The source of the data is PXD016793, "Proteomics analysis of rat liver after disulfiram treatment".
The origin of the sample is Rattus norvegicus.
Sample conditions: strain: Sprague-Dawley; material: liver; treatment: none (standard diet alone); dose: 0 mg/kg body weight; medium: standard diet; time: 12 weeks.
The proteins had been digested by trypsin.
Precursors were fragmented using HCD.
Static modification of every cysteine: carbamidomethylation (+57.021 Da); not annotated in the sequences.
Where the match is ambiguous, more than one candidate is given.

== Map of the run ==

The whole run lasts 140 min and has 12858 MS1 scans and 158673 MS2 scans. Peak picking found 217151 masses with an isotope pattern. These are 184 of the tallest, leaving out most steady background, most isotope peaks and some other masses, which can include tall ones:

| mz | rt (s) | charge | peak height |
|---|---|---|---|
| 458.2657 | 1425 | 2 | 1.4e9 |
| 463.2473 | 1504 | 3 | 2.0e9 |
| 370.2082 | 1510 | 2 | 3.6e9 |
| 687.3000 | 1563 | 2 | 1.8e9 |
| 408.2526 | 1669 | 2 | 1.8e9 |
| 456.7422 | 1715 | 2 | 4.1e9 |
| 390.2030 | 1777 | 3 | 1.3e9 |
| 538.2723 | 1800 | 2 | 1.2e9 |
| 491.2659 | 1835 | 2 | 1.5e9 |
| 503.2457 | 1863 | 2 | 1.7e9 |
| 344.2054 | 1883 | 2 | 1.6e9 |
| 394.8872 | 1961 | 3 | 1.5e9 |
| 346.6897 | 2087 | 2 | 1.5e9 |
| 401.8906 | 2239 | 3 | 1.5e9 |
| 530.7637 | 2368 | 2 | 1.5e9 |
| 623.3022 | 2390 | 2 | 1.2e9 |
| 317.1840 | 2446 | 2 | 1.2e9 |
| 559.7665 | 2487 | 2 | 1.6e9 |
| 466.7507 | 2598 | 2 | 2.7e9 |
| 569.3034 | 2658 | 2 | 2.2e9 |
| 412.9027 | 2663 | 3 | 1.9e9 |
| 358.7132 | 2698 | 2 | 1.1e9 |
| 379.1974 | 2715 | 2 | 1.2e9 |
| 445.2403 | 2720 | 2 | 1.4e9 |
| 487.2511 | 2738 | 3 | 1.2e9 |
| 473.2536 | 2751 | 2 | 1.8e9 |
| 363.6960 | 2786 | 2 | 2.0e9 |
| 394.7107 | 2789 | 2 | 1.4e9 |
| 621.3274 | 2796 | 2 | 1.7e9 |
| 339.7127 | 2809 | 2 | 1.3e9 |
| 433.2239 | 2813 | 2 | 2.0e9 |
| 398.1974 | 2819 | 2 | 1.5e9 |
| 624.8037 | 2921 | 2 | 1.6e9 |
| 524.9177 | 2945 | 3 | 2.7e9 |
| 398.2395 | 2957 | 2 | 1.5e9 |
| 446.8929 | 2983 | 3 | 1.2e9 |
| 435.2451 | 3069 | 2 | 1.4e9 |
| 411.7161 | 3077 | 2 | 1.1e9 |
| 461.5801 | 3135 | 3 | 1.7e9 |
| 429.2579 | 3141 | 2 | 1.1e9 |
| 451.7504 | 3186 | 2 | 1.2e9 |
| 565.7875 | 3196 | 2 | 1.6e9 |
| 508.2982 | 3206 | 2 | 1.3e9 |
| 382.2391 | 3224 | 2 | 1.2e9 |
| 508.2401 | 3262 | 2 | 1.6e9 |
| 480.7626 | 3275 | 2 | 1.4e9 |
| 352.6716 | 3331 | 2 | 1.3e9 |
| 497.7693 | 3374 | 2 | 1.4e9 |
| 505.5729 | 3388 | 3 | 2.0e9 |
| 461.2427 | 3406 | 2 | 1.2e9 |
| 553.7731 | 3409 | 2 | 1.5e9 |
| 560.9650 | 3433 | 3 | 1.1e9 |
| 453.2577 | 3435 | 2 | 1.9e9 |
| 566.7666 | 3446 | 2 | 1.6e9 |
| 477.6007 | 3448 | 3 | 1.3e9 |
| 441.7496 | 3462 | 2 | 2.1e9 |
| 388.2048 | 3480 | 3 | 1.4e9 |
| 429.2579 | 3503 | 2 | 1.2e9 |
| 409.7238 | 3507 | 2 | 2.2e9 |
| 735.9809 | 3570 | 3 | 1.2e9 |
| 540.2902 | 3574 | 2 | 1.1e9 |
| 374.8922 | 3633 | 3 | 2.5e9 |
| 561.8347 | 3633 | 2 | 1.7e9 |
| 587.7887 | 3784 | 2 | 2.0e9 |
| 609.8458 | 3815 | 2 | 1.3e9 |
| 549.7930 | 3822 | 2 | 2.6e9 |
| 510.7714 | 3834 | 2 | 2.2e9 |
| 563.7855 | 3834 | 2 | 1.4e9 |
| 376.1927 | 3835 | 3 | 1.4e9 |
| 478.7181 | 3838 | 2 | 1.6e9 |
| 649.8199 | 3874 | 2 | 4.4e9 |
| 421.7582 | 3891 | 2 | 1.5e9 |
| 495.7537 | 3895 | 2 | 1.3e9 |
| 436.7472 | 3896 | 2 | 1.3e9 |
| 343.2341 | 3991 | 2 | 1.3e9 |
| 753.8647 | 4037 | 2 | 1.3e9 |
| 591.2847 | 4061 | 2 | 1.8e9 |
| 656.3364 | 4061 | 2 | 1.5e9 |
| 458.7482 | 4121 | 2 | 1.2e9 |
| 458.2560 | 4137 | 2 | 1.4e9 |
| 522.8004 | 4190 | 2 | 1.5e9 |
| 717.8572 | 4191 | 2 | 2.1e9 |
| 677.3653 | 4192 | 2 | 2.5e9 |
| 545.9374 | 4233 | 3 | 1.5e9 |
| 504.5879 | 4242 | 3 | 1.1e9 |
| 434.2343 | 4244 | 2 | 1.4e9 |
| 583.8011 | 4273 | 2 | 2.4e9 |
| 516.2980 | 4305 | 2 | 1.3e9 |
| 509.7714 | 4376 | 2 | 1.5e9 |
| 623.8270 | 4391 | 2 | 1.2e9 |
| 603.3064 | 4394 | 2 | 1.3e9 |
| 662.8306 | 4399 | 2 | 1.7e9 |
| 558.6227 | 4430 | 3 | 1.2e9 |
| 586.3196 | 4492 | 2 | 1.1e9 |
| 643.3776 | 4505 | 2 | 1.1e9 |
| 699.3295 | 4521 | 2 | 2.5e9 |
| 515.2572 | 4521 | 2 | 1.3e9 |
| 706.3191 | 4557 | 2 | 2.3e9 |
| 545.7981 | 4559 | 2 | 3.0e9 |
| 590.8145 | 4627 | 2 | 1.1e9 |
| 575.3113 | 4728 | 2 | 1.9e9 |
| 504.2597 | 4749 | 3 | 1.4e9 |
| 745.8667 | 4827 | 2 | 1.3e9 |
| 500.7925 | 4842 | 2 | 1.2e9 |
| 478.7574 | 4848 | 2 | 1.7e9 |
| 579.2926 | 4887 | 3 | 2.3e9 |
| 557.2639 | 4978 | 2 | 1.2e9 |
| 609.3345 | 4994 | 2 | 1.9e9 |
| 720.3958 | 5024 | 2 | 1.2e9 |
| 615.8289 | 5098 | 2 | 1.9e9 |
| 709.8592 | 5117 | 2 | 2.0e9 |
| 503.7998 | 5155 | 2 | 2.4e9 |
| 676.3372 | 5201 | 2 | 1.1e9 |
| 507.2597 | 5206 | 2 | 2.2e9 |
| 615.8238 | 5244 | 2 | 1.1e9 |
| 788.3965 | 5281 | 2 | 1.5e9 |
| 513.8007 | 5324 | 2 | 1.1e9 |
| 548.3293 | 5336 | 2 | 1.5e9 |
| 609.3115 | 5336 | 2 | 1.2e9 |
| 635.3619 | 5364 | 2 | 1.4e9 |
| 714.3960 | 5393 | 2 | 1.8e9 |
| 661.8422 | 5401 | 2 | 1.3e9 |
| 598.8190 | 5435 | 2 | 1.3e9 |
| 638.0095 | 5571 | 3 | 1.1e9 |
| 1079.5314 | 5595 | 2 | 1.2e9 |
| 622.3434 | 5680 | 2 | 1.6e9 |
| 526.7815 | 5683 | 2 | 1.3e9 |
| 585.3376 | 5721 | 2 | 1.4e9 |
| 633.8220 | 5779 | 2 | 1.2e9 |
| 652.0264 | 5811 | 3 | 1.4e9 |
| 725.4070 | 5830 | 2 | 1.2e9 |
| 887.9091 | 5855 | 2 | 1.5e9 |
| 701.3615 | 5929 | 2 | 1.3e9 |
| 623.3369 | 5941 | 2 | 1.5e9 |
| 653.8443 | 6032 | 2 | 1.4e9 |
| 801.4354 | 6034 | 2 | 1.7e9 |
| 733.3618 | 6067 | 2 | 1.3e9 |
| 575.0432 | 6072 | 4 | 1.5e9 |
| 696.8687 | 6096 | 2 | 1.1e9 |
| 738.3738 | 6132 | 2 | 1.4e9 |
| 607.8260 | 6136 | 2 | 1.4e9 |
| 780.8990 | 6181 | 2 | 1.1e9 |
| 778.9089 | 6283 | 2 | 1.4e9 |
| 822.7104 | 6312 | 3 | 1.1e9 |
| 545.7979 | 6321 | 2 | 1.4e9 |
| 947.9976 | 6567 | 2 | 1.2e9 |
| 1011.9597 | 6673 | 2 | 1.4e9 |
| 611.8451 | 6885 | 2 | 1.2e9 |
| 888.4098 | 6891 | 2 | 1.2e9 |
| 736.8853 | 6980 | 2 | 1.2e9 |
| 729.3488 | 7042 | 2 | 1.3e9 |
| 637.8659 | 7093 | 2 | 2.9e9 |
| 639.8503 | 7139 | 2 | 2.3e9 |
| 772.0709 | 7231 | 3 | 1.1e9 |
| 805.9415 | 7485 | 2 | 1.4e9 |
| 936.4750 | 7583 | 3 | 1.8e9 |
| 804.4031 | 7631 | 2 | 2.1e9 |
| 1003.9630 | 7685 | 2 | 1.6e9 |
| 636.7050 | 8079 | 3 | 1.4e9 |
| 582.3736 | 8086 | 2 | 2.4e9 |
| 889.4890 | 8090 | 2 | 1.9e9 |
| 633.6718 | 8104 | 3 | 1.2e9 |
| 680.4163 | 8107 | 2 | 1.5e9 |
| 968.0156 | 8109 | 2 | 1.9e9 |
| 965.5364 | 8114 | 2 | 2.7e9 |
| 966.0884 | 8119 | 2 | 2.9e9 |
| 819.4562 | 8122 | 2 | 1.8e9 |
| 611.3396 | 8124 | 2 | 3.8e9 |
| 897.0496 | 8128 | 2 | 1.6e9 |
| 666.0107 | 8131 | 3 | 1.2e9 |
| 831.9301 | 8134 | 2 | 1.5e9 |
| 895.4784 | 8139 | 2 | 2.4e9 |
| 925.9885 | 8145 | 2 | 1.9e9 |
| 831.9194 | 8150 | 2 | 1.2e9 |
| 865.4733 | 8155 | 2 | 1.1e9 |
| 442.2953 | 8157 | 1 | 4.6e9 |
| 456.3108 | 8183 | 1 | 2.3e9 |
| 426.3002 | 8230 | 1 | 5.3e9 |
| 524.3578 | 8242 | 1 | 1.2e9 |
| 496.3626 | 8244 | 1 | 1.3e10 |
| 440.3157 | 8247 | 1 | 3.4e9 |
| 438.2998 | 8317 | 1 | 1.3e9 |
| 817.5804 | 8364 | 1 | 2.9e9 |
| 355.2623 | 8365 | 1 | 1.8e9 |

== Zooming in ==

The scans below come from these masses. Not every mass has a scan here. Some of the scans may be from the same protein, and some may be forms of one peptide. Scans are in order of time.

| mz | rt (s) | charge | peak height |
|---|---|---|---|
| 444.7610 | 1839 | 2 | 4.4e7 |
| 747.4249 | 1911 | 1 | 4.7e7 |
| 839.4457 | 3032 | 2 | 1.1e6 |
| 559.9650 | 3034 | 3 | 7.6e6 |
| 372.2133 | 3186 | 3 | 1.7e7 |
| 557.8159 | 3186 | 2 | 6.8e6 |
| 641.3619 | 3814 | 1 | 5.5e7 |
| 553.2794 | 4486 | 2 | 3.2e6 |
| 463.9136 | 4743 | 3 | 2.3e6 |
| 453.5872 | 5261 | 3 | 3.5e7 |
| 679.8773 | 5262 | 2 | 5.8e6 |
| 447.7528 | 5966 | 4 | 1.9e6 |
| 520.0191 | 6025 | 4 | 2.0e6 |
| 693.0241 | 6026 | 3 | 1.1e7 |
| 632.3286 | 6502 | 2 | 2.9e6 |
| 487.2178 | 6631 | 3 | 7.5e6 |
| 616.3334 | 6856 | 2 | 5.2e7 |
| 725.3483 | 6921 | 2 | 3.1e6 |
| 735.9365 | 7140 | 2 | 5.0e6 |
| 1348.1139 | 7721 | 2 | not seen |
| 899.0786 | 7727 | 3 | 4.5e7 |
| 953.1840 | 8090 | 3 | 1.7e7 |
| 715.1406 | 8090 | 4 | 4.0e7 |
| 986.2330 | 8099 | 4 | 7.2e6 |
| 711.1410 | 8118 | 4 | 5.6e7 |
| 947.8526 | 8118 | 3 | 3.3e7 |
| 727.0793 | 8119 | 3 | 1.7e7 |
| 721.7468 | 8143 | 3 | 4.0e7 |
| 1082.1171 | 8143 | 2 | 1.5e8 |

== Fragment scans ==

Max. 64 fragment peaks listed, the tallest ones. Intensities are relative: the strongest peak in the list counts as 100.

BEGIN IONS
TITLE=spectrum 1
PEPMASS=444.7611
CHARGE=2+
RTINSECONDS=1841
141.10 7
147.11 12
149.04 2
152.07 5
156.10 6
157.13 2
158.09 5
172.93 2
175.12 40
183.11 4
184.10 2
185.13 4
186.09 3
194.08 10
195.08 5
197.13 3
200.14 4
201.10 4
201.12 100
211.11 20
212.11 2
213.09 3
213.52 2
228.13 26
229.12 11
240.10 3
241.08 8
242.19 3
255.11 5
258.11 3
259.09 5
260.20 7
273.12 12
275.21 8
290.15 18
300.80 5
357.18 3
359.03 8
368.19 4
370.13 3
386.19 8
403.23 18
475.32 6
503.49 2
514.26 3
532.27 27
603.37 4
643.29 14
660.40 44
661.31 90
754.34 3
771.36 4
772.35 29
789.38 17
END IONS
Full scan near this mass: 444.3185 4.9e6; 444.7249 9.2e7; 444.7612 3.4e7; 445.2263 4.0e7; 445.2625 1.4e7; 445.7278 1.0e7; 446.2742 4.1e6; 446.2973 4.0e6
Annotated peaks: 147.11 is y1 +K, 275.21 is y2 +K, 475.32 is y4 +SI, 660.40 is y6 +GQ, 229.12 is b2 +DI, 211.11 is b2-H2O, 201.12 is a2, 255.11 is GQS-H2O internal, 273.12 is GQS internal
Proposed sequence: DIGQSIKK [95%]
Likely also present: VQEEIDR, charge 2, m/z 444.72; its peaks: 175.12 is y1, 228.13 is b2, 290.15 is y2, 357.18 is b3, 403.23 is y3, 532.27 is y4, 661.31 is y5, 789.38 is y6

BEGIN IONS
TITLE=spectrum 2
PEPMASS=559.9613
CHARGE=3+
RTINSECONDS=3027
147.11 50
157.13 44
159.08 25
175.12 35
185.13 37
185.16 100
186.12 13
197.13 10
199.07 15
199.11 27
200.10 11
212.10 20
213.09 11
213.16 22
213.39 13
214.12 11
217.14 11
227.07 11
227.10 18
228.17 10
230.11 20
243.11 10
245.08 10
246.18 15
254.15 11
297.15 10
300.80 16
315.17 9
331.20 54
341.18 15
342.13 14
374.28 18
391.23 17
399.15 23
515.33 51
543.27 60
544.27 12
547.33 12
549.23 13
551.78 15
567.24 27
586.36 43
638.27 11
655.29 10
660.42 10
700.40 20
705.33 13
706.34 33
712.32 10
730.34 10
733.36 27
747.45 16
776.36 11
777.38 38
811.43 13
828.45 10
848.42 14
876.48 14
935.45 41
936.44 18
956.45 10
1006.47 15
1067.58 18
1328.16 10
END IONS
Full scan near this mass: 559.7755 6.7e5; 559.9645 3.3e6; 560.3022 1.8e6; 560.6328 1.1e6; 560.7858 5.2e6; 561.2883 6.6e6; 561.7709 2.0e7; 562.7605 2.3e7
Annotated peaks: 147.11 is y1 +K, 246.18 is y2 +V, 374.28 is y3 +K, 586.36 is y5 +PD, 700.40 is y6 +N, 828.45 is y7 +Q, 1067.58 is y10 +PAA, 733.36 is y14(2+), 213.16 is b2 +VI, 228.17 is y2-H2O, 811.43 is y7-NH3, 185.16 is a2, 297.15 is GPAA internal, 341.18 is PDK internal, 342.13 is PED internal, 399.15 is PEDG internal, 567.24 is PEDGPA internal
Proposed sequence: VIPEDGPAAQNPDKVK [90%]

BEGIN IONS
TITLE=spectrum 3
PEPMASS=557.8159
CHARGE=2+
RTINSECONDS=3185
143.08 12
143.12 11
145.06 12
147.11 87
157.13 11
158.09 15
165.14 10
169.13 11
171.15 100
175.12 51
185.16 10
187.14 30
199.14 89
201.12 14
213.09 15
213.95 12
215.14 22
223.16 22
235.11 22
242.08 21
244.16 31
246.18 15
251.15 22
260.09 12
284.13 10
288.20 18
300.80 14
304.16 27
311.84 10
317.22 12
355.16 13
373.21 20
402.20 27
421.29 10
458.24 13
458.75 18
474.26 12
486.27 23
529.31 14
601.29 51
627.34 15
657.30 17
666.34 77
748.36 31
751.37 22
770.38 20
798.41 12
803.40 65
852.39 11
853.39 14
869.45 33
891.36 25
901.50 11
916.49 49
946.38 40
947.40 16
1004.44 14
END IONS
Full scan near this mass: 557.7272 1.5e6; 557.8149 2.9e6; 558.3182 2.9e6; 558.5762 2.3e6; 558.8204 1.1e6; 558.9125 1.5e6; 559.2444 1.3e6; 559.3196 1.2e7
Annotated peaks: 147.11 is y1 +K, 246.18 is y2 +V, 317.22 is y3 +A, 666.34 is y6 +GYE, 803.40 is y7 +H, 402.20 is y7(2+), 916.49 is y8 +L, 458.75 is y8(2+), 199.14 is b2 +VV, 798.41 is b7, 869.45 is b8 +A, 171.15 is a2, 223.16 is LH-CO internal, 251.15 is LH internal
Proposed sequence: VVLHGYEAVK [99%]

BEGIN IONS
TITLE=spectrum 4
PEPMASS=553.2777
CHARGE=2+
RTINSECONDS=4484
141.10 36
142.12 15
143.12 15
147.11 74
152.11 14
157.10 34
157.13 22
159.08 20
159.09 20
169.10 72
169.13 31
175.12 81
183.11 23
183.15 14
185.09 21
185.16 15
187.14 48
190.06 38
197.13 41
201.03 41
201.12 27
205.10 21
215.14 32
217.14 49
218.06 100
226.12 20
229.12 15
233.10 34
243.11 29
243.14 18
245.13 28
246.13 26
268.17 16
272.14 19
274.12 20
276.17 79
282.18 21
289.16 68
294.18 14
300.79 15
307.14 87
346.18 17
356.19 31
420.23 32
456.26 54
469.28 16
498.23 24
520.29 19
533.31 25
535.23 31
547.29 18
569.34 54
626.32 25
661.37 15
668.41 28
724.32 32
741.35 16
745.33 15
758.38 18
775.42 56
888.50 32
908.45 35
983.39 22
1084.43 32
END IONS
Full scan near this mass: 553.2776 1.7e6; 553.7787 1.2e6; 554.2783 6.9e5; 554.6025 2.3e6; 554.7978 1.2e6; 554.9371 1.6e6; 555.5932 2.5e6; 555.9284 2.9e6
Annotated peaks: 147.11 is y1 +K, 307.14 is y2 +C, 420.23 is y3 +L, 533.31 is y4 +L, 661.37 is y5 +Q, 775.42 is y6 +N, 888.50 is y7 +I, 218.06 is b2 +GC, 758.38 is y6-NH3, 190.06 is a2, 356.19 is INQ internal, 469.28 is INQL internal
Proposed sequence: GCINQLLCK [99%]

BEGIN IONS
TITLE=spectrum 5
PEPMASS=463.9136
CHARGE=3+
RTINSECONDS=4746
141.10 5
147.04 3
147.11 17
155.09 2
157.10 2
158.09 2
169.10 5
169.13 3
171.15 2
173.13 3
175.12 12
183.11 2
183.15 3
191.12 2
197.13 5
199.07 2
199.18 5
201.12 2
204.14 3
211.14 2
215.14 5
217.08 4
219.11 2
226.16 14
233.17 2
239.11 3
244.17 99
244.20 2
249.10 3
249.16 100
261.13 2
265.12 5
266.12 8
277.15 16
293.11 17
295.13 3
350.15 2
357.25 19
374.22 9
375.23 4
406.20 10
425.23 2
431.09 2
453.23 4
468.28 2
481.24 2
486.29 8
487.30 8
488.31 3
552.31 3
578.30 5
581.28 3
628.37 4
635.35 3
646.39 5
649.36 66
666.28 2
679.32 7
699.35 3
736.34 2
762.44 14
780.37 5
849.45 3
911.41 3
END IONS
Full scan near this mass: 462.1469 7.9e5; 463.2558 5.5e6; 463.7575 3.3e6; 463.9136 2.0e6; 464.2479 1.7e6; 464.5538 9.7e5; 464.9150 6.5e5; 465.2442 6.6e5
Annotated peaks: 175.12 is y1 +R, 375.23 is y3 +TV, 488.31 is y4 +L, 646.39 is y6 +GT, 266.12 is b2 +HQ, 581.28 is b5 +PFA, 158.09 is y1-NH3, 628.37 is y6-H2O, 249.10 is b2-NH3
Proposed sequence: HQPFAYGTLTVR [90%]

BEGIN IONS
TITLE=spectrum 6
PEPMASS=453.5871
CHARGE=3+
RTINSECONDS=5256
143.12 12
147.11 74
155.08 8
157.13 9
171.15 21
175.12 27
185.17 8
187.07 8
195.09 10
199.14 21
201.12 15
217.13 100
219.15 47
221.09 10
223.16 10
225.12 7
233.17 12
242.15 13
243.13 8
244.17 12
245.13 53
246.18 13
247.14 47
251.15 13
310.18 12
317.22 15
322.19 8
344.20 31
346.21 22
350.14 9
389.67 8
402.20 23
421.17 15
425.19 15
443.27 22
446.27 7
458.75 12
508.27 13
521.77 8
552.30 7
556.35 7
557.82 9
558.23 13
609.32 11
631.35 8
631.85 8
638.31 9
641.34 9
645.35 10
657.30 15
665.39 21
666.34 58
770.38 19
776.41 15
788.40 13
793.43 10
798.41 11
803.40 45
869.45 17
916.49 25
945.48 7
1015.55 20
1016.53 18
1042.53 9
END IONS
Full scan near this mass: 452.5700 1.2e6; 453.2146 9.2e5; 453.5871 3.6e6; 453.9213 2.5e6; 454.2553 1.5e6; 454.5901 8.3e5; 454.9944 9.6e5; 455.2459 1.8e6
Relative to scan 3, the neutral mass is about 244.12 Da heavier. Recurring here: scan 3's y1, y2, y3, y6, y7, y7(2+), y8 and y8(2+). Moved by the same mass: that scan's b2 to 443.27 (b4 here), b7 to 1042.53 (b9 here).
Annotated peaks: 147.11 is y1 +K, 246.18 is y2 +V, 317.22 is y3 +A, 446.27 is y4 +E, 609.32 is y5 +Y, 666.34 is y6 +G, 803.40 is y7 +H, 402.20 is y7(2+), 916.49 is y8 +L, 458.75 is y8(2+), 1015.55 is y9 +V, 557.82 is y10(2+) +V, 631.35 is y11(2+) +F, 245.13 is b2 +PF, 344.20 is b3 +V, 443.27 is b4 +V, 556.35 is b5 +L, 1042.53 is b9, 521.77 is b9(2+), 217.13 is a2, 171.15 is VV-CO internal, 195.09 is HG internal, 199.14 is VV internal, 219.15 is FV-CO internal, 221.09 is GY internal, 223.16 is LH-CO internal, 247.14 is FV internal, 251.15 is LH internal, 346.21 is FVV internal, 350.14 is GYE internal, 421.17 is GYEA internal, 631.85 is y11(2+) 13C
Proposed sequence: PFVVLHGYEAVK [99%]

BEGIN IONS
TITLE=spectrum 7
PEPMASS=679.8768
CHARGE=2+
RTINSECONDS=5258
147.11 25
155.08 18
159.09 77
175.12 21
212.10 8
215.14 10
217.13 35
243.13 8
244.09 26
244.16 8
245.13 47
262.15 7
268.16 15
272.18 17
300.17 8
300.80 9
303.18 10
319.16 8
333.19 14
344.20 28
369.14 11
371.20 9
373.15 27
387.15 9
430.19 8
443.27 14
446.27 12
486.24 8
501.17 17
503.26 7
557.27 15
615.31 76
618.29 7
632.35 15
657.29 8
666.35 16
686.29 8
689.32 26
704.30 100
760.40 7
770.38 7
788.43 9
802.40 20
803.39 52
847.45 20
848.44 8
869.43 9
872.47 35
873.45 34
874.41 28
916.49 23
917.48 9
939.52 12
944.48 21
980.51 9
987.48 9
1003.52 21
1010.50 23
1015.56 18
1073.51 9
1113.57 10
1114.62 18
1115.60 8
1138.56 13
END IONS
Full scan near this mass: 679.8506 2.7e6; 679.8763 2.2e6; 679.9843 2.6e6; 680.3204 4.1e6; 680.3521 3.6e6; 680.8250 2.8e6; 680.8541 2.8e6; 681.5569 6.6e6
Same neutral mass as scan 6, in a different charge state and at about the same time. Recurring here: that scan's b3, b4, y1, y4, y6, y7, y8 and y9.
Annotated peaks: 147.11 is y1 +K, 446.27 is y4 +EAV, 666.35 is y6 +GY, 803.39 is y7 +H, 916.49 is y8 +L, 1015.56 is y9 +V, 1114.62 is y10 +V, 245.13 is b2 +PF, 344.20 is b3 +V, 443.27 is b4 +V, 1113.57 is b10, 217.13 is a2
Proposed sequence: PFVVLHGYEAVK [99%]

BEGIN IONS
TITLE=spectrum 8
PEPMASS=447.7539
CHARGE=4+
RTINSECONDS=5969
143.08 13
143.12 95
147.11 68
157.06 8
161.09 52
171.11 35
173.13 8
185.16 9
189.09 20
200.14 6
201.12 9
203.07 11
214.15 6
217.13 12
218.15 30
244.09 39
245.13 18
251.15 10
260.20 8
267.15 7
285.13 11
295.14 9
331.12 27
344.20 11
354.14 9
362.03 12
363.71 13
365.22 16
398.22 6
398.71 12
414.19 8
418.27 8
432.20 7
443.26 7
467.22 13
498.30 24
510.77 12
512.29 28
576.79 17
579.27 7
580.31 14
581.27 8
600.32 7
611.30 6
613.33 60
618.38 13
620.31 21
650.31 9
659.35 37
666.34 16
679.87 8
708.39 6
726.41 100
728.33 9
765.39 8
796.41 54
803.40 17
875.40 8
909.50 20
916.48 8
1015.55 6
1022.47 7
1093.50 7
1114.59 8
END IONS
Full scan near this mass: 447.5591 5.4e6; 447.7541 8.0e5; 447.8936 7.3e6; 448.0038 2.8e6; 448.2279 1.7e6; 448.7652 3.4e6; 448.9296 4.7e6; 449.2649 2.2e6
Against scan 6, the neutral mass is about 429.25 Da heavier. The peaks in common include scan 6's y1, y6, y7, y8 and y9.
Annotated peaks: 147.11 is y1 +K, 666.34 is y6, 803.40 is y7 +H, 916.48 is y8 +L, 1015.55 is y9 +V, 679.87 is y12(2+) +PFV, 171.11 is b2 +LG, 143.12 is a2, 344.20 is PFV internal, 443.26 is PFVV internal
Proposed sequence: LGMKPFVVLHGYEAVK [80%]

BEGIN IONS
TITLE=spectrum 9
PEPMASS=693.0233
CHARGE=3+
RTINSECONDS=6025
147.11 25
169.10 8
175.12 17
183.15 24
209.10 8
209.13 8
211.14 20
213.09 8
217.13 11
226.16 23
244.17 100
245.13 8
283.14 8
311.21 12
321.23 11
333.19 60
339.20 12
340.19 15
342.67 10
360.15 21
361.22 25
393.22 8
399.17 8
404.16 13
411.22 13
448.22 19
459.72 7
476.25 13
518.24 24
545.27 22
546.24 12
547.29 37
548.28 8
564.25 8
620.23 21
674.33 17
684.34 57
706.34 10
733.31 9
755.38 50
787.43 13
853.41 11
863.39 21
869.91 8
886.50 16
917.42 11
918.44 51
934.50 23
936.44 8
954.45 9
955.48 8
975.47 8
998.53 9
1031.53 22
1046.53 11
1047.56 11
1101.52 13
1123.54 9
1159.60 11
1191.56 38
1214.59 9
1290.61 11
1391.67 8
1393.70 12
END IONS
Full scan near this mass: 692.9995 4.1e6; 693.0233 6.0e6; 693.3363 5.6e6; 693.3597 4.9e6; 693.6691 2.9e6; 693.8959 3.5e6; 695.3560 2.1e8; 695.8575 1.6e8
Annotated peaks: 175.12 is y1 +R, 361.22 is y3 +VS, 476.25 is y4 +D, 547.29 is y5 +A, 684.34 is y6 +H, 342.67 is y6(2+), 755.38 is y7 +A, 918.44 is y8 +Y, 459.72 is y8(2+), 1031.53 is y9 +L, 1191.56 is y10 +C, 1290.61 is y11 +V, 1391.67 is y12 +T, 869.91 is y15(2+) +EAF, 226.16 is b2 +KP, 787.43 is b7, 886.50 is b8 +V, 1046.53 is b9 +C, 1159.60 is b10 +L, 1393.70 is b12 +YA, 245.13 is y2-NH3, 209.13 is b2-NH3, 321.23 is b3-H2O, 183.15 is PL-CO internal, 209.10 is AH internal, 211.14 is PL internal, 340.19 is PLE internal, 411.22 is PLEA internal
Proposed sequence: KPLEAFTVCLYAHADVSR [99%]
Likely also present: KIGDEYFTFITDCKDPK, charge 3, m/z 693.00; its peaks: 147.11 is y1, 244.17 is y2, 706.34 is b6, 853.41 is b7, 863.39 is y7, 954.45 is b8, 1101.52 is b9, 1123.54 is y9

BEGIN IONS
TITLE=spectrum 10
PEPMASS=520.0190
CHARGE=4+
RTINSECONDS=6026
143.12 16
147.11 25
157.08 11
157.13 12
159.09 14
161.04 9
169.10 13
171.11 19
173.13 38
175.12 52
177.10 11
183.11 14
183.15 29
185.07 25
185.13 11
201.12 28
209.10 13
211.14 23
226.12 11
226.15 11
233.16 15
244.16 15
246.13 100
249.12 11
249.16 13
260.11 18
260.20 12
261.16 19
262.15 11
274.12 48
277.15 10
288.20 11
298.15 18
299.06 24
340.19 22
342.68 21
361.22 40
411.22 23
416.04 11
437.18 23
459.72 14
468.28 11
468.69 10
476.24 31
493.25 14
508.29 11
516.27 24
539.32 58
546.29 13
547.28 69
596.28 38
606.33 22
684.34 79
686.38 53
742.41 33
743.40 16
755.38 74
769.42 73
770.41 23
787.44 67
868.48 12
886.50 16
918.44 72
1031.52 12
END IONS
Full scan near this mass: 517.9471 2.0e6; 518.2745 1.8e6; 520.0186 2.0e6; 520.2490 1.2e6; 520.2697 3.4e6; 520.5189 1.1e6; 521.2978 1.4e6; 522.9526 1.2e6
The same neutral mass as scan 9, in a different charge state and at about the same time. Recurring here: that scan's y4, y5, y6, y6(2+), y7, y8, y8(2+) and y9.
Annotated peaks: 175.12 is y1 +R, 262.15 is y2 +S, 361.22 is y3 +V, 476.24 is y4 +D, 547.28 is y5 +A, 684.34 is y6 +H, 342.68 is y6(2+), 755.38 is y7 +A, 918.44 is y8 +Y, 459.72 is y8(2+), 1031.52 is y9 +L, 516.27 is y9(2+), 596.28 is y10(2+) +C, 226.15 is b2 +KP, 468.28 is b4 +LE, 539.32 is b5 +A, 686.38 is b6 +F, 787.44 is b7 +T, 886.50 is b8 +V, 261.16 is b5-H2O(2+), 769.42 is b7-H2O, 770.41 is b7-NH3, 868.48 is b8-H2O, 173.13 is TV-CO internal, 183.11 is TV-H2O internal, 183.15 is PL-CO internal, 201.12 is TV internal, 209.10 is AH internal, 211.14 is PL internal, 246.13 is CL-CO internal, 249.12 is FT internal, 249.16 is LY-CO internal, 260.11 is VC internal, 274.12 is CL internal, 277.15 is LY internal, 340.19 is PLE internal, 411.22 is PLEA internal, 437.18 is CLY internal
Proposed sequence: KPLEAFTVCLYAHADVSR [99%]

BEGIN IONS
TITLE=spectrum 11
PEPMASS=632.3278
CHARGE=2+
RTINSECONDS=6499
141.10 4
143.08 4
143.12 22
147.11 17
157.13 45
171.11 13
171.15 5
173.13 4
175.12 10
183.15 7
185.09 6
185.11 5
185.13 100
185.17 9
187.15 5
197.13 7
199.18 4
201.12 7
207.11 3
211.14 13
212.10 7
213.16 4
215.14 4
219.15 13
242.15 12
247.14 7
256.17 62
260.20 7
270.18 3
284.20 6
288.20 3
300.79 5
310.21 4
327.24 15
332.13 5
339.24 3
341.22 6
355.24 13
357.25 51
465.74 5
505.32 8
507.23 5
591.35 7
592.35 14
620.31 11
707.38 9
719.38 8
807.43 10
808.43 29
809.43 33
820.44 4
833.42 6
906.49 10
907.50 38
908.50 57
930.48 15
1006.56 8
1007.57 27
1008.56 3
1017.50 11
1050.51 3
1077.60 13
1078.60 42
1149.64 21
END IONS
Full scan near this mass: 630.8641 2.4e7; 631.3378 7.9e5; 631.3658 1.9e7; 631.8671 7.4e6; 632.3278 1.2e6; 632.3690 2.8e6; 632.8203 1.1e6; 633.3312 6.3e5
Annotated peaks: 175.12 is y1 +R, 507.23 is y3 +NW[+31.9898], 620.31 is y4 +L, 719.38 is y5 +V, 833.42 is y6 +N, 930.48 is y7 +P, 465.74 is y7(2+), 1017.50 is y8 +S, 247.14 is b2 +VF, 219.15 is a2
Proposed sequence: VFSPNVLNW[+31.9898]R [40%]

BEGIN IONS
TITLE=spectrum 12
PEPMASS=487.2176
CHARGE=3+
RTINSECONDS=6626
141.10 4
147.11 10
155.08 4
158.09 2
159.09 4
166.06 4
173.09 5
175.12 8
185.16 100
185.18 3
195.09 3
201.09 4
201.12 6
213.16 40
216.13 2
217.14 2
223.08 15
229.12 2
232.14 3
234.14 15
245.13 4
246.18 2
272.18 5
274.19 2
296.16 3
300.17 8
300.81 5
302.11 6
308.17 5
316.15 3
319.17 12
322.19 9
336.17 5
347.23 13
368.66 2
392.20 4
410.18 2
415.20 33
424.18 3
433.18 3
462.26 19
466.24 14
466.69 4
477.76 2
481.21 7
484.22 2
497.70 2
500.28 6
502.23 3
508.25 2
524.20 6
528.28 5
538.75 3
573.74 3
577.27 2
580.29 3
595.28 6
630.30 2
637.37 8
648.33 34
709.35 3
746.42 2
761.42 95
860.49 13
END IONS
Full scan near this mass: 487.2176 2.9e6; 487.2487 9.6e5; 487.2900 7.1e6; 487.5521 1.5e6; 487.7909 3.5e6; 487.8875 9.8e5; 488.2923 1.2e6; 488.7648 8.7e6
Annotated peaks: 175.12 is y1 +R, 232.14 is y2 +G, 319.17 is y3 +S, 466.24 is y4 +F, 595.28 is y5 +E, 524.20 is y9(2+), 573.74 is y10(2+) +V, 201.09 is b2 +EA, 158.09 is y1-NH3, 577.27 is y5-H2O, 296.16 is b3-H2O, 173.09 is a2, 481.21 is parent-H2O(3+)
Proposed sequence: EALVDLGEEFSGR with a calcium ion in place of two protons (+37.947 Da); the site is not settled [40%]

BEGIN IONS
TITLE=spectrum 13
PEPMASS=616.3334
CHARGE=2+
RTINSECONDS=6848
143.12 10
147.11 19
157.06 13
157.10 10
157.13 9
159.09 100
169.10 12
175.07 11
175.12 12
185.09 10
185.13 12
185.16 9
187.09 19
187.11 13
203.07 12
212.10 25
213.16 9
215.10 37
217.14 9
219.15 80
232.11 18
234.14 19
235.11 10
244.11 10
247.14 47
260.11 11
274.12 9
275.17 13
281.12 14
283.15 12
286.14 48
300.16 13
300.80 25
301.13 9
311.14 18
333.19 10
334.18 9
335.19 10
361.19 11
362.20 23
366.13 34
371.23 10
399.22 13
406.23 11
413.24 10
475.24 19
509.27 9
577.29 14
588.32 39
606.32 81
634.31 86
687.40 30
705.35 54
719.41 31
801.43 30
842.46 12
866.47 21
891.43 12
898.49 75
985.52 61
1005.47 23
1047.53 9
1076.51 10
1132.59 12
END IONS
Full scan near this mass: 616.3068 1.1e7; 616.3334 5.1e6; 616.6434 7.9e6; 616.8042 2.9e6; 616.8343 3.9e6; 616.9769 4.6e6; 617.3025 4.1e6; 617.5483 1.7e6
Annotated peaks: 175.12 is y1 +R, 361.19 is y2 +W, 475.24 is y3 +N, 588.32 is y4 +L, 801.43 is y6 +NV, 898.49 is y7 +P, 985.52 is y8 +S, 1132.59 is y9 +F, 247.14 is b2 +VF, 334.18 is b3 +S, 219.15 is a2, 159.09 is immonium W
Proposed sequence: VFSPNVLNWR [99%]
Likely also present: SDYFLPFSAGK, charge 2, m/z 616.30; its peaks: 147.11 is y1, 203.07 is b2, 275.17 is y3, 362.20 is y4, 366.13 is b3, 509.27 is y5, 606.32 is y6, 719.41 is y7, 866.47 is y8

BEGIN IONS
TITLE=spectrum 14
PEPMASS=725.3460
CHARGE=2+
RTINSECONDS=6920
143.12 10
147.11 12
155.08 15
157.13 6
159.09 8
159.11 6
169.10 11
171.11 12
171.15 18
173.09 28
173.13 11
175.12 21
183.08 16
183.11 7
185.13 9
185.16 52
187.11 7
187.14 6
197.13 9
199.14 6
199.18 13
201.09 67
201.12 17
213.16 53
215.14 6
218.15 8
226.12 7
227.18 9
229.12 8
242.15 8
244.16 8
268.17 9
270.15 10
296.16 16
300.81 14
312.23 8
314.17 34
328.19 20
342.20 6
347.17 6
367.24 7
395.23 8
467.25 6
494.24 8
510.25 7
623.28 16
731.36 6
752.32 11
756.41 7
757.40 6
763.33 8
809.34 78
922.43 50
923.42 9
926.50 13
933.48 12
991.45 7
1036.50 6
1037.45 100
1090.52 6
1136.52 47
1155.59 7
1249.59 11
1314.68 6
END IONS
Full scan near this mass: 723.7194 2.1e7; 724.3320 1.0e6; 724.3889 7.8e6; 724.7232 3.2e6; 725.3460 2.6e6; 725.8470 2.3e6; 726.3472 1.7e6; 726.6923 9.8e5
Annotated peaks: 175.12 is y1 +R, 347.17 is y3 +S[+27.9949]G, 494.24 is y4 +F, 623.28 is y5 +E, 752.32 is y6 +E, 809.34 is y7 +G, 922.43 is y8 +L, 1037.45 is y9 +D, 1136.52 is y10 +V, 201.09 is b2 +EA, 314.17 is b3 +L, 183.08 is b2-H2O, 296.16 is b3-H2O, 395.23 is b4-H2O, 510.25 is b5-H2O, 173.09 is a2, 143.12 is LG-CO internal, 157.13 is AL-CO internal, 171.11 is LG internal, 185.13 is AL internal, 185.16 is LV-CO internal, 201.12 is DL-CO internal, 213.16 is LV internal, 229.12 is DL internal, 328.19 is LVD internal
Proposed sequence: EALVDLGEEFS[+27.9949]GR [85%]

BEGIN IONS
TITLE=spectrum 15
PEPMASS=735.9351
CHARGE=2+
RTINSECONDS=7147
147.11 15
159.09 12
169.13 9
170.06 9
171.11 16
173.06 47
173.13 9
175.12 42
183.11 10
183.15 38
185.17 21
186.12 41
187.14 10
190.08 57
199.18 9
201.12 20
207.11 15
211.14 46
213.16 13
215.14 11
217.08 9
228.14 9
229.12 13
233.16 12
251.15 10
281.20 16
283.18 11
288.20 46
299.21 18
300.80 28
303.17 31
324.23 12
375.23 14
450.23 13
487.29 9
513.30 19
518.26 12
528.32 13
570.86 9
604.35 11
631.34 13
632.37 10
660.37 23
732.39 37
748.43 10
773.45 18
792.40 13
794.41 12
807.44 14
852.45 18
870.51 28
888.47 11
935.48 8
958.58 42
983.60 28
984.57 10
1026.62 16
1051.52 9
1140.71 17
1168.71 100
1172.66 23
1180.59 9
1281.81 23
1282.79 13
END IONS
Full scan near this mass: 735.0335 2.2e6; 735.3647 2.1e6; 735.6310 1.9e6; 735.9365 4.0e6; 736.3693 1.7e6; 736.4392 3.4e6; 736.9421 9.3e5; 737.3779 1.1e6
Annotated peaks: 190.08 is y2 +GN, 303.17 is y3 +I, 513.30 is y5 +PI, 1172.66 is y12, 186.12 is b2 +GK, 299.21 is b3 +L, 748.43 is b8, 958.58 is b10 +PL, 528.32 is b11(2+) +P, 1168.71 is b12 +I, 1281.81 is b13 +I, 173.06 is y2-NH3, 281.20 is b3-H2O, 1140.71 is a12, 324.23 is LPI internal, 450.23 is PPGPT internal
Proposed sequence: GKLPPGPTPLPIIGN [99%]

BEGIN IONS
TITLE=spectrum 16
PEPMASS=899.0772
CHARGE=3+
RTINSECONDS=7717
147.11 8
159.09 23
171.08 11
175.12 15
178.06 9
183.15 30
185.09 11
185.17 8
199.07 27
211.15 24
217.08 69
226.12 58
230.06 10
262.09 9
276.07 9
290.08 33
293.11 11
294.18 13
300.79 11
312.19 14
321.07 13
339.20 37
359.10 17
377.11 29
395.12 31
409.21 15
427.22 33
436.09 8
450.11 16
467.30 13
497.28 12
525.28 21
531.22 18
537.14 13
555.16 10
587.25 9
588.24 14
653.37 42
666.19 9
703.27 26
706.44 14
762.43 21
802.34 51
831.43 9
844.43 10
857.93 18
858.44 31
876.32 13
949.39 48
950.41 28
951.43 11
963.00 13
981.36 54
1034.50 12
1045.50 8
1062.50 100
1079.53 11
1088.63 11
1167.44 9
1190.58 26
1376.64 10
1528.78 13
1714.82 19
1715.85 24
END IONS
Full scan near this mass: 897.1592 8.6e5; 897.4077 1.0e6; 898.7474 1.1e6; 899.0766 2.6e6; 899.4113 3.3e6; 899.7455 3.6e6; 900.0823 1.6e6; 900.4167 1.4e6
Annotated peaks: 395.12 is y3 +CES, 555.16 is y4 +C, 981.36 is y8, 1167.44 is y9 +W, 293.11 is b2 +YE, 531.22 is b4 +TH, 588.24 is b5 +G, 703.27 is b6 +D, 802.34 is b7 +V, 949.39 is b8 +F, 1062.50 is b9 +I, 1190.58 is b10 +K, 1528.78 is b13 +PQL, 857.93 is b14(2+) +W, 963.00 is b16(2+) +PL, 217.08 is y2-H2O, 377.11 is y3-H2O, 537.14 is y4-H2O, 1045.50 is y17-H2O(2+), 1034.50 is a9, 183.15 is PL-CO internal, 211.15 is PL internal, 226.12 is PQ internal, 262.09 is CE-CO internal, 276.07 is DC internal, 290.08 is CE internal, 294.18 is PLT-H2O internal, 312.19 is PLT internal, 321.07 is CC internal, 339.20 is PQL internal, 427.22 is PLTD internal, 436.09 is DCC internal, 450.11 is CCE internal, 467.30 is IKPQ internal, 525.28 is PQLW internal, 587.25 is PLTDC internal, 159.09 is immonium W
Proposed sequence: YETHGDVFIKPQLWPLTDCCES [99%]

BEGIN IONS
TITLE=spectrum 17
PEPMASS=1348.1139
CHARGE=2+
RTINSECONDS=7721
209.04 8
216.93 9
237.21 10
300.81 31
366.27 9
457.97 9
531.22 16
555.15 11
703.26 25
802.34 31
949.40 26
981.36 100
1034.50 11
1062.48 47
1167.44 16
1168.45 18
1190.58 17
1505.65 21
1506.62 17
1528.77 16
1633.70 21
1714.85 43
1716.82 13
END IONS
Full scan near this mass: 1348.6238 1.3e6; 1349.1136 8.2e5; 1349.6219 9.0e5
The same neutral mass as scan 16, at another charge and at about the same time. Shared peaks include scan 16's b7, b8, b9, b10, b13, y4, y8 and y9.
Annotated peaks: 555.15 is y4, 981.36 is y8, 1167.44 is y9 +W, 1505.65 is y12 +PQL, 531.22 is b4, 703.26 is b6 +GD, 802.34 is b7 +V, 949.40 is b8 +F, 1062.48 is b9 +I, 1190.58 is b10 +K, 1528.77 is b13 +PQL, 1714.85 is b14 +W, 1168.45 is y9 13C
Proposed sequence: YETHGDVFIKPQLWPLTDCCES [90%]

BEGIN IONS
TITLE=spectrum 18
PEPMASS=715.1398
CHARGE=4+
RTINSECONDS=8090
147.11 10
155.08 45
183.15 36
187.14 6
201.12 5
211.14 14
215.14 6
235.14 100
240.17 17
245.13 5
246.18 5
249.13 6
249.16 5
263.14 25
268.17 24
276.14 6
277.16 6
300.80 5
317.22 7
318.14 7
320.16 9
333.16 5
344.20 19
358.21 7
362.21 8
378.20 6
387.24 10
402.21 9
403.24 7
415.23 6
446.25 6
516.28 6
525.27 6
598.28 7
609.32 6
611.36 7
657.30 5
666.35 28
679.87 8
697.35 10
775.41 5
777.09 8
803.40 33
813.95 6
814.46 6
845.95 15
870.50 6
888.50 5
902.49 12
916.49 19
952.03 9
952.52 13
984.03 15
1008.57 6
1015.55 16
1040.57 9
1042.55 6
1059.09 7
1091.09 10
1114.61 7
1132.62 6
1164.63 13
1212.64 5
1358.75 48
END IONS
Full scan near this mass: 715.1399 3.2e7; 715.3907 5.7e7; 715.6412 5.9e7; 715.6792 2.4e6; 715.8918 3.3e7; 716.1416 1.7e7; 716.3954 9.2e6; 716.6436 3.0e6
Relative to scan 6, the neutral mass is about 1498.79 Da heavier. The peaks in common include scan 6's y1, y2, y3, y6, y7, y7(2+), y8 and y9.
Annotated peaks: 147.11 is y1 +K, 246.18 is y2 +V, 317.22 is y3 +A, 666.35 is y6 +GYE, 803.40 is y7 +H, 402.21 is y7(2+), 916.49 is y8 +L, 1015.55 is y9 +V, 1358.75 is y12 +PFV, 679.87 is y12(2+), 845.95 is y15(2+) +GM[+15.9949]K, 902.49 is y16(2+) +L, 984.03 is y17(2+) +Y, 1040.57 is y18(2+) +L, 1091.09 is y19(2+) +T, 1164.63 is y20(2+) +F, 263.14 is b2 +VY, 320.16 is b3 +G, 813.95 is y15-CH4SO(2+), 870.50 is y16-CH4SO(2+), 952.03 is y17-CH4SO(2+), 1008.57 is y18-CH4SO(2+), 1059.09 is y19-CH4SO(2+), 1132.62 is y20-CH4SO(2+), 245.13 is b2-H2O, 235.14 is a2, 155.08 is GP internal, 183.15 is PI-CO internal, 187.14 is TL-CO internal, 211.14 is PI internal, 215.14 is TL internal, 249.13 is FT internal, 249.16 is LY-CO internal, 268.17 is GPI internal, 276.14 is M[+15.9949]K internal, 277.16 is LY internal, 318.14 is YGP internal, 333.16 is GM[+15.9949]K internal, 344.20 is PFV internal, 358.21 is PIF internal, 362.21 is IFT internal, 378.20 is TLY internal, 415.23 is GPIF internal, 525.27 is FTLY internal, 814.46 is y15-CH4SO(2+) 13C, 952.52 is y17-CH4SO(2+) 13C
Proposed sequence: VYGPIFTLYLGM[+15.9949]KPFVVLHGYEAVK [99%]

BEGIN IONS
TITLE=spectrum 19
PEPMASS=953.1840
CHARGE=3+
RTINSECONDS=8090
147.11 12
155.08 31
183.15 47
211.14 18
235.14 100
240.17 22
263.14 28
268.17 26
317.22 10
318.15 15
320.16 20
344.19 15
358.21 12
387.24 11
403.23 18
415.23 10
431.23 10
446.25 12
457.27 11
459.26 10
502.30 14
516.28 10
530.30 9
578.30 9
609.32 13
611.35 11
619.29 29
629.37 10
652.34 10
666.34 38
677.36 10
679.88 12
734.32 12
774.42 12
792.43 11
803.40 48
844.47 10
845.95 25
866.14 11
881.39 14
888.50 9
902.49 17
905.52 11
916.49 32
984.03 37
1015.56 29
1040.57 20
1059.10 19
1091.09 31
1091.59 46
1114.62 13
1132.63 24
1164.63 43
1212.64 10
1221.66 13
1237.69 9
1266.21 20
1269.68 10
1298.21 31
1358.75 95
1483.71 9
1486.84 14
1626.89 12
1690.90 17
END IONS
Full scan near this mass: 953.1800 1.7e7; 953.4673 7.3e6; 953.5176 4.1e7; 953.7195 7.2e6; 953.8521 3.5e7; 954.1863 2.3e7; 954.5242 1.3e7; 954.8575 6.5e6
The same neutral mass as scan 18, at another charge and at about the same time. The peaks in common include scan 18's y12, y12(2+), y15(2+), y16(2+), y17(2+), y18(2+), y19(2+) and y20(2+).
Annotated peaks: 147.11 is y1 +K, 317.22 is y3 +AV, 666.34 is y6 +GYE, 803.40 is y7 +H, 916.49 is y8 +L, 1015.56 is y9 +V, 1114.62 is y10 +V, 1358.75 is y12 +PF, 679.88 is y12(2+), 1486.84 is y13 +K, 1690.90 is y15 +GM[+15.9949], 845.95 is y15(2+), 902.49 is y16(2+) +L, 984.03 is y17(2+) +Y, 1040.57 is y18(2+) +L, 1091.09 is y19(2+) +T, 1164.63 is y20(2+) +F, 1269.68 is y22(2+) +PI, 1298.21 is y23(2+) +G, 263.14 is b2 +VY, 320.16 is b3 +G, 530.30 is b5 +PI, 677.36 is b6 +F, 1059.10 is y19-CH4SO(2+), 1132.63 is y20-CH4SO(2+), 1237.69 is y22-CH4SO(2+), 1266.21 is y23-CH4SO(2+), 235.14 is a2, 502.30 is a5, 155.08 is GP internal, 183.15 is PI-CO internal, 211.14 is PI internal, 268.17 is GPI internal, 318.15 is YGP internal, 358.21 is PIF internal, 415.23 is GPIF internal, 431.23 is YGPI internal, 459.26 is PIFT internal, 1091.59 is y19(2+) 13C
Proposed sequence: VYGPIFTLYLGM[+15.9949]KPFVVLHGYEAVK [99%]

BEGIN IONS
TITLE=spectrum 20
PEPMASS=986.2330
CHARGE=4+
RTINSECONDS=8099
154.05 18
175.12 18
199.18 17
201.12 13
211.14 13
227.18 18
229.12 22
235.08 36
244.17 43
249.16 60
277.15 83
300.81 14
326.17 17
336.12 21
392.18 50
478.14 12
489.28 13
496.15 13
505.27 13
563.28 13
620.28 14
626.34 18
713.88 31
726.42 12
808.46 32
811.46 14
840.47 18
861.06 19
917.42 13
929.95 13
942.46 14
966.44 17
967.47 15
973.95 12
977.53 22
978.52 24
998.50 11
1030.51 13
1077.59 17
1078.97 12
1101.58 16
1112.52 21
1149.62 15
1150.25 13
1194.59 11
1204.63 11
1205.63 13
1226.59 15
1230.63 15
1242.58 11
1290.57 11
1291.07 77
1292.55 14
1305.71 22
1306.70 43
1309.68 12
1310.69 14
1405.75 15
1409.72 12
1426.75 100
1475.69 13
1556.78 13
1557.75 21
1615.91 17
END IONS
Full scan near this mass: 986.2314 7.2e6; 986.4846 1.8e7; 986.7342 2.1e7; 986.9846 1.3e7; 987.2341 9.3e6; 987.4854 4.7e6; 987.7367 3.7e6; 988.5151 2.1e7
Annotated peaks: 175.12 is y1 +R, 489.28 is y5, 626.34 is y6 +H, 840.47 is y8 +TI, 1101.58 is y10 +NF, 1230.63 is y11 +E, 1426.75 is y13 +PV, 713.88 is y13(2+), 235.08 is b2 +SM[+15.9949], 336.12 is b3 +T, 496.15 is b4 +C, 1409.72 is y13-NH3, 478.14 is b4-H2O, 326.17 is PVE internal
Proposed sequence: SM[+15.9949]TCPSTGLEEDILTHIGNVASSVPVENFTIHGGLSR [90%]

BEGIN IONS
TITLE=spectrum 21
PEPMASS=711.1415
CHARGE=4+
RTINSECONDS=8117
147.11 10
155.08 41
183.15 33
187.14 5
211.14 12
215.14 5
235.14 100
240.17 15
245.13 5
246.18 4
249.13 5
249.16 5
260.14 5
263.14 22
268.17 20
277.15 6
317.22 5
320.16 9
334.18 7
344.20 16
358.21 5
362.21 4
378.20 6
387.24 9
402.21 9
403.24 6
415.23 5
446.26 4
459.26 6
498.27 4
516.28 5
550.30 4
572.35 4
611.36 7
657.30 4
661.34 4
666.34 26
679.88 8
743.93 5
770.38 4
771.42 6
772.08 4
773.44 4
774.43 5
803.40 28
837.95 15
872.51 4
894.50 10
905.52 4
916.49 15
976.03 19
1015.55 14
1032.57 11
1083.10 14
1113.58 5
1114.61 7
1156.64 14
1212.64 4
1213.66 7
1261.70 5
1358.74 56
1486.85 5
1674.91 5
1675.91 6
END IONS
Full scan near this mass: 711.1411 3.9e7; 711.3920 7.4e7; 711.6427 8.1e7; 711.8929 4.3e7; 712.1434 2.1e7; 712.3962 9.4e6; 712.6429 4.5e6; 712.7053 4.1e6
Relative to scan 18, the neutral mass is about 15.99 Da lighter. Recurring here: that scan's y3, y6, y7, y7(2+), y8, y9, y12 and y12(2+). Moved by the same mass, divided by the ion's charge: scan 18's y15(2+) to 837.95, y16(2+) to 894.50, y17(2+) to 976.03, y18(2+) to 1032.57, y19(2+) to 1083.10.
Annotated peaks: 147.11 is y1 +K, 246.18 is y2 +V, 317.22 is y3 +A, 446.26 is y4 +E, 666.34 is y6 +GY, 803.40 is y7 +H, 402.21 is y7(2+), 916.49 is y8 +L, 1015.55 is y9 +V, 1114.61 is y10 +V, 1261.70 is y11 +F, 1358.74 is y12 +P, 679.88 is y12(2+), 1486.85 is y13 +K, 743.93 is y13(2+), 1674.91 is y15 +GM, 837.95 is y15(2+), 894.50 is y16(2+) +L, 976.03 is y17(2+) +Y, 1032.57 is y18(2+) +L, 1083.10 is y19(2+) +T, 1156.64 is y20(2+) +F, 771.42 is y20(3+), 263.14 is b2 +VY, 320.16 is b3 +G, 245.13 is b2-H2O, 235.14 is a2, 155.08 is GP internal, 183.15 is PI-CO internal, 187.14 is TL-CO internal, 211.14 is PI internal, 215.14 is TL internal, 249.13 is FT internal, 249.16 is LY-CO internal, 260.14 is MK internal, 268.17 is GPI internal, 277.15 is LY internal, 334.18 is YLG internal, 344.20 is PFV internal, 358.21 is PIF internal, 362.21 is IFT internal, 378.20 is TLY internal, 415.23 is GPIF internal, 459.26 is PIFT internal, 572.35 is PIFTL internal, 1675.91 is y15 13C
Proposed sequence: VYGPIFTLYLGMKPFVVLHGYEAVK [99%]

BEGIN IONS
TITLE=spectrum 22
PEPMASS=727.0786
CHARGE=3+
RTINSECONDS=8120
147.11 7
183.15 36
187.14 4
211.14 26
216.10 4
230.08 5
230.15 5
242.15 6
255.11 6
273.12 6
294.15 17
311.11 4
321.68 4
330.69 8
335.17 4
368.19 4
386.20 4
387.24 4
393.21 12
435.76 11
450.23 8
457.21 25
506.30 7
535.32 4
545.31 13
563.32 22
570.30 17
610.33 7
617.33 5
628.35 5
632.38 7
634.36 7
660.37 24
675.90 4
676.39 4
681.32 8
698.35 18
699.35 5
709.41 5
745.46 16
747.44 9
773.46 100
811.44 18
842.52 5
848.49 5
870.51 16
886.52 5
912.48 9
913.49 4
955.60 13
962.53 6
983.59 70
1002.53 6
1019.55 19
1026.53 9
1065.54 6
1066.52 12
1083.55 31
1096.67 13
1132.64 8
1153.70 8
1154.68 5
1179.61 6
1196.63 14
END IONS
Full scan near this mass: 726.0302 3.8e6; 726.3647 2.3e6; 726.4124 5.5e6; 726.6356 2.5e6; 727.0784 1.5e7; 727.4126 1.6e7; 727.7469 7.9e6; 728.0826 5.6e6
Annotated peaks: 147.11 is y1 +K, 294.15 is y2 +M[+15.9949], 457.21 is y3 +Y, 570.30 is y4 +I, 698.35 is y5 +Q, 811.44 is y6 +L, 912.48 is y7 +T, 1026.53 is y8 +N, 1083.55 is y9 +G, 1196.63 is y10 +I, 211.14 is b2 +LP, 563.32 is b6, 660.37 is b7 +P, 773.46 is b8 +L, 870.51 is b9 +P, 983.59 is b10 +I, 1096.67 is b11 +I, 1153.70 is b12 +G, 230.15 is y2-CH4SO, 393.21 is y3-CH4SO, 506.30 is y4-CH4SO, 634.36 is y5-CH4SO, 681.32 is y5-NH3, 747.44 is y6-CH4SO, 848.49 is y7-CH4SO, 962.53 is y8-CH4SO, 1019.55 is y9-CH4SO, 1065.54 is y9-H2O, 1066.52 is y9-NH3, 1132.64 is y10-CH4SO, 1179.61 is y10-NH3, 545.31 is b6-H2O, 183.15 is a2, 535.32 is a6, 632.38 is a7, 745.46 is a8, 842.52 is a9, 955.60 is a10, 216.10 is NT internal, 242.15 is LQ internal, 255.11 is GNT-H2O internal, 273.12 is GNT internal, 311.11 is YM[+15.9949] internal, 386.20 is IGNT internal, 450.23 is PPGPT internal
Proposed sequence: LPPGPTPLPIIGNTLQIYM[+15.9949]K [90%]; else PLPGPTPLPIIGNTLQIYM[+15.9949]K [5%]

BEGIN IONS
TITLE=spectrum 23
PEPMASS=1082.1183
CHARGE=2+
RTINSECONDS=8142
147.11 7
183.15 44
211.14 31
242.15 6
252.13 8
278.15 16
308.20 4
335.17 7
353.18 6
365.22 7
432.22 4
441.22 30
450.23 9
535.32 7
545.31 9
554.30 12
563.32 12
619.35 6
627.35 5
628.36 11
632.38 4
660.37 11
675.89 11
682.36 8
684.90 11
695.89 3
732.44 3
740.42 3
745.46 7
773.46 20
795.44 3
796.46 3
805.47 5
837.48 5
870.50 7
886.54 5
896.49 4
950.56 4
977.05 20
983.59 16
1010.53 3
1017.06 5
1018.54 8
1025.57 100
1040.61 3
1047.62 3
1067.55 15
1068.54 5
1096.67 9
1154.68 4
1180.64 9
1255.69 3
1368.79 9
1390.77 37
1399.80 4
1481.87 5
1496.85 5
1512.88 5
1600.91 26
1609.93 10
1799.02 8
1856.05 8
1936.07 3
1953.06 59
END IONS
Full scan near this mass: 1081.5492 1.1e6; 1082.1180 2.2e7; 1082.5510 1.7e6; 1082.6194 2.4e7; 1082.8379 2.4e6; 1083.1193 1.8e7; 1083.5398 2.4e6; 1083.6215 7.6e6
Against scan 22, this peptide measures about 15.99 Da lighter. The peaks in common include that scan's b2, b6, b7, b8, b9, b10, b11 and y1. Shifted by that mass: scan 22's y2 to 278.15, y3 to 441.22, y4 to 554.30, y5 to 682.36, y6 to 795.44.
Annotated peaks: 147.11 is y1 +K, 278.15 is y2 +M, 441.22 is y3 +Y, 554.30 is y4 +I, 682.36 is y5 +Q, 795.44 is y6 +L, 896.49 is y7 +T, 1010.53 is y8 +N, 1067.55 is y9 +G, 1180.64 is y10 +I, 1390.77 is y12 +PI, 695.89 is y12(2+), 1600.91 is y14 +PL, 1799.02 is y16 +PT, 1856.05 is y17 +G, 977.05 is y18(2+) +P, 1025.57 is y19(2+) +P, 211.14 is b2 +LP, 308.20 is b3 +P, 365.22 is b4 +G, 563.32 is b6 +PT, 660.37 is b7 +P, 773.46 is b8 +L, 870.50 is b9 +P, 983.59 is b10 +I, 1096.67 is b11 +I, 1368.79 is b14 +GNT, 1481.87 is b15 +L, 1609.93 is b16 +Q, 1936.07 is y18-NH3, 1017.06 is y19-NH3(2+), 545.31 is b6-H2O, 183.15 is a2, 535.32 is a6, 632.38 is a7, 745.46 is a8, 242.15 is LQ internal, 252.13 is PPG internal, 353.18 is PGPT internal, 450.23 is PPGPT internal
Proposed sequence: LPPGPTPLPIIGNTLQIYMK [99%]

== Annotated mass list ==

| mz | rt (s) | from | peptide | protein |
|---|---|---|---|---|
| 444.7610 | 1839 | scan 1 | DIGQSIKK | Cyp2c11 |
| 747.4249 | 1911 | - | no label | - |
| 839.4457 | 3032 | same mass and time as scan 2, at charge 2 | VIPEDGPAAQNPDKVK | Ogdh |
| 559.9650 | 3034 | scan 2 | VIPEDGPAAQNPDKVK | Ogdh |
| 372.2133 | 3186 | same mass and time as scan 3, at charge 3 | VVLHGYEAVK | Cyp2c11 (or a close relative) |
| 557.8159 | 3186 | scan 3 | VVLHGYEAVK | Cyp2c11 (or a close relative) |
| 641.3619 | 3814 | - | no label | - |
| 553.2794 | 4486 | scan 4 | GCINQLLCK | Selenop |
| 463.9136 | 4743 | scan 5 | HQPFAYGTLTVR | Pank4 |
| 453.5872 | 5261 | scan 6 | PFVVLHGYEAVK | Cyp2c11 |
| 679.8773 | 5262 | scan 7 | PFVVLHGYEAVK | Cyp2c11 |
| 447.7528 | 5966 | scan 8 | LGMKPFVVLHGYEAVK (uncertain) | Cyp2c11, if the peptide is right |
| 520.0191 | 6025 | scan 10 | KPLEAFTVCLYAHADVSR | Crp |
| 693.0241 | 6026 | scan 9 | KPLEAFTVCLYAHADVSR | Crp |
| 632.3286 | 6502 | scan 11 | VFSPNVLNW[+31.9898]R (only a guess) | Crp, if the peptide is right |
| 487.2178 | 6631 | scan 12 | EALVDLGEEFSGR + a calcium ion in place of two protons (+37.947 Da) (site open) (only a guess) | Cyp2c11, if the peptide is right |
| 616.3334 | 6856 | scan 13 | VFSPNVLNWR | Crp |
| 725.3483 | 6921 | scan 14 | EALVDLGEEFS[+27.9949]GR | Cyp2c11 |
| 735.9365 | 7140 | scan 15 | GKLPPGPTPLPIIGN | Cyp2c11 (or a close relative) |
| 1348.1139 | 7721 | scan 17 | YETHGDVFIKPQLWPLTDCCES | Crp |
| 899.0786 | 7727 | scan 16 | YETHGDVFIKPQLWPLTDCCES | Crp |
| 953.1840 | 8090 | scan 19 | VYGPIFTLYLGM[+15.9949]KPFVVLHGYEAVK | Cyp2c11 |
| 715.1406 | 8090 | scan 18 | VYGPIFTLYLGM[+15.9949]KPFVVLHGYEAVK | Cyp2c11 |
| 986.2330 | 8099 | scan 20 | SM[+15.9949]TCPSTGLEEDILTHIGNVASSVPVENFTIHGGLSR | Ogdh |
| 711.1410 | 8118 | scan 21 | VYGPIFTLYLGMKPFVVLHGYEAVK | Cyp2c11 |
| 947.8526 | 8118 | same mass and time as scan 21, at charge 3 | VYGPIFTLYLGMKPFVVLHGYEAVK | Cyp2c11 |
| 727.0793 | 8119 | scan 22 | LPPGPTPLPIIGNTLQIYM[+15.9949]K | Cyp2c11 |
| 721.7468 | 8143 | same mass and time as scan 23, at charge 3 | LPPGPTPLPIIGNTLQIYMK | Cyp2c11 |
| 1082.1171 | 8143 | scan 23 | LPPGPTPLPIIGNTLQIYMK | Cyp2c11 |

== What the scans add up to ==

- Scans 1, 3, 6, 7, 14, 15, 18, 19, 21, 22 and 23: 7 peptides of Cytochrome P450 2C11 (Cyp2c11, P08683). These scans cover residues 27-56 and 60-97 of its 500 residues. 2 of the peptides could also come from a close relative. Scans 8 and 12 may belong here too.
- Scans 2 and 20: 2 peptides of 2-oxoglutarate dehydrogenase complex component E1 (Ogdh, Q5XI78). These scans cover residues 601-637 and 884-899 of its 1023 residues.
- Scans 9, 10, 13, 16 and 17: 3 peptides of C-reactive protein (Crp, P48199). These scans cover residues 47-64, 196-205 and 209-230 of its 230 residues. Scan 11 may belong here too.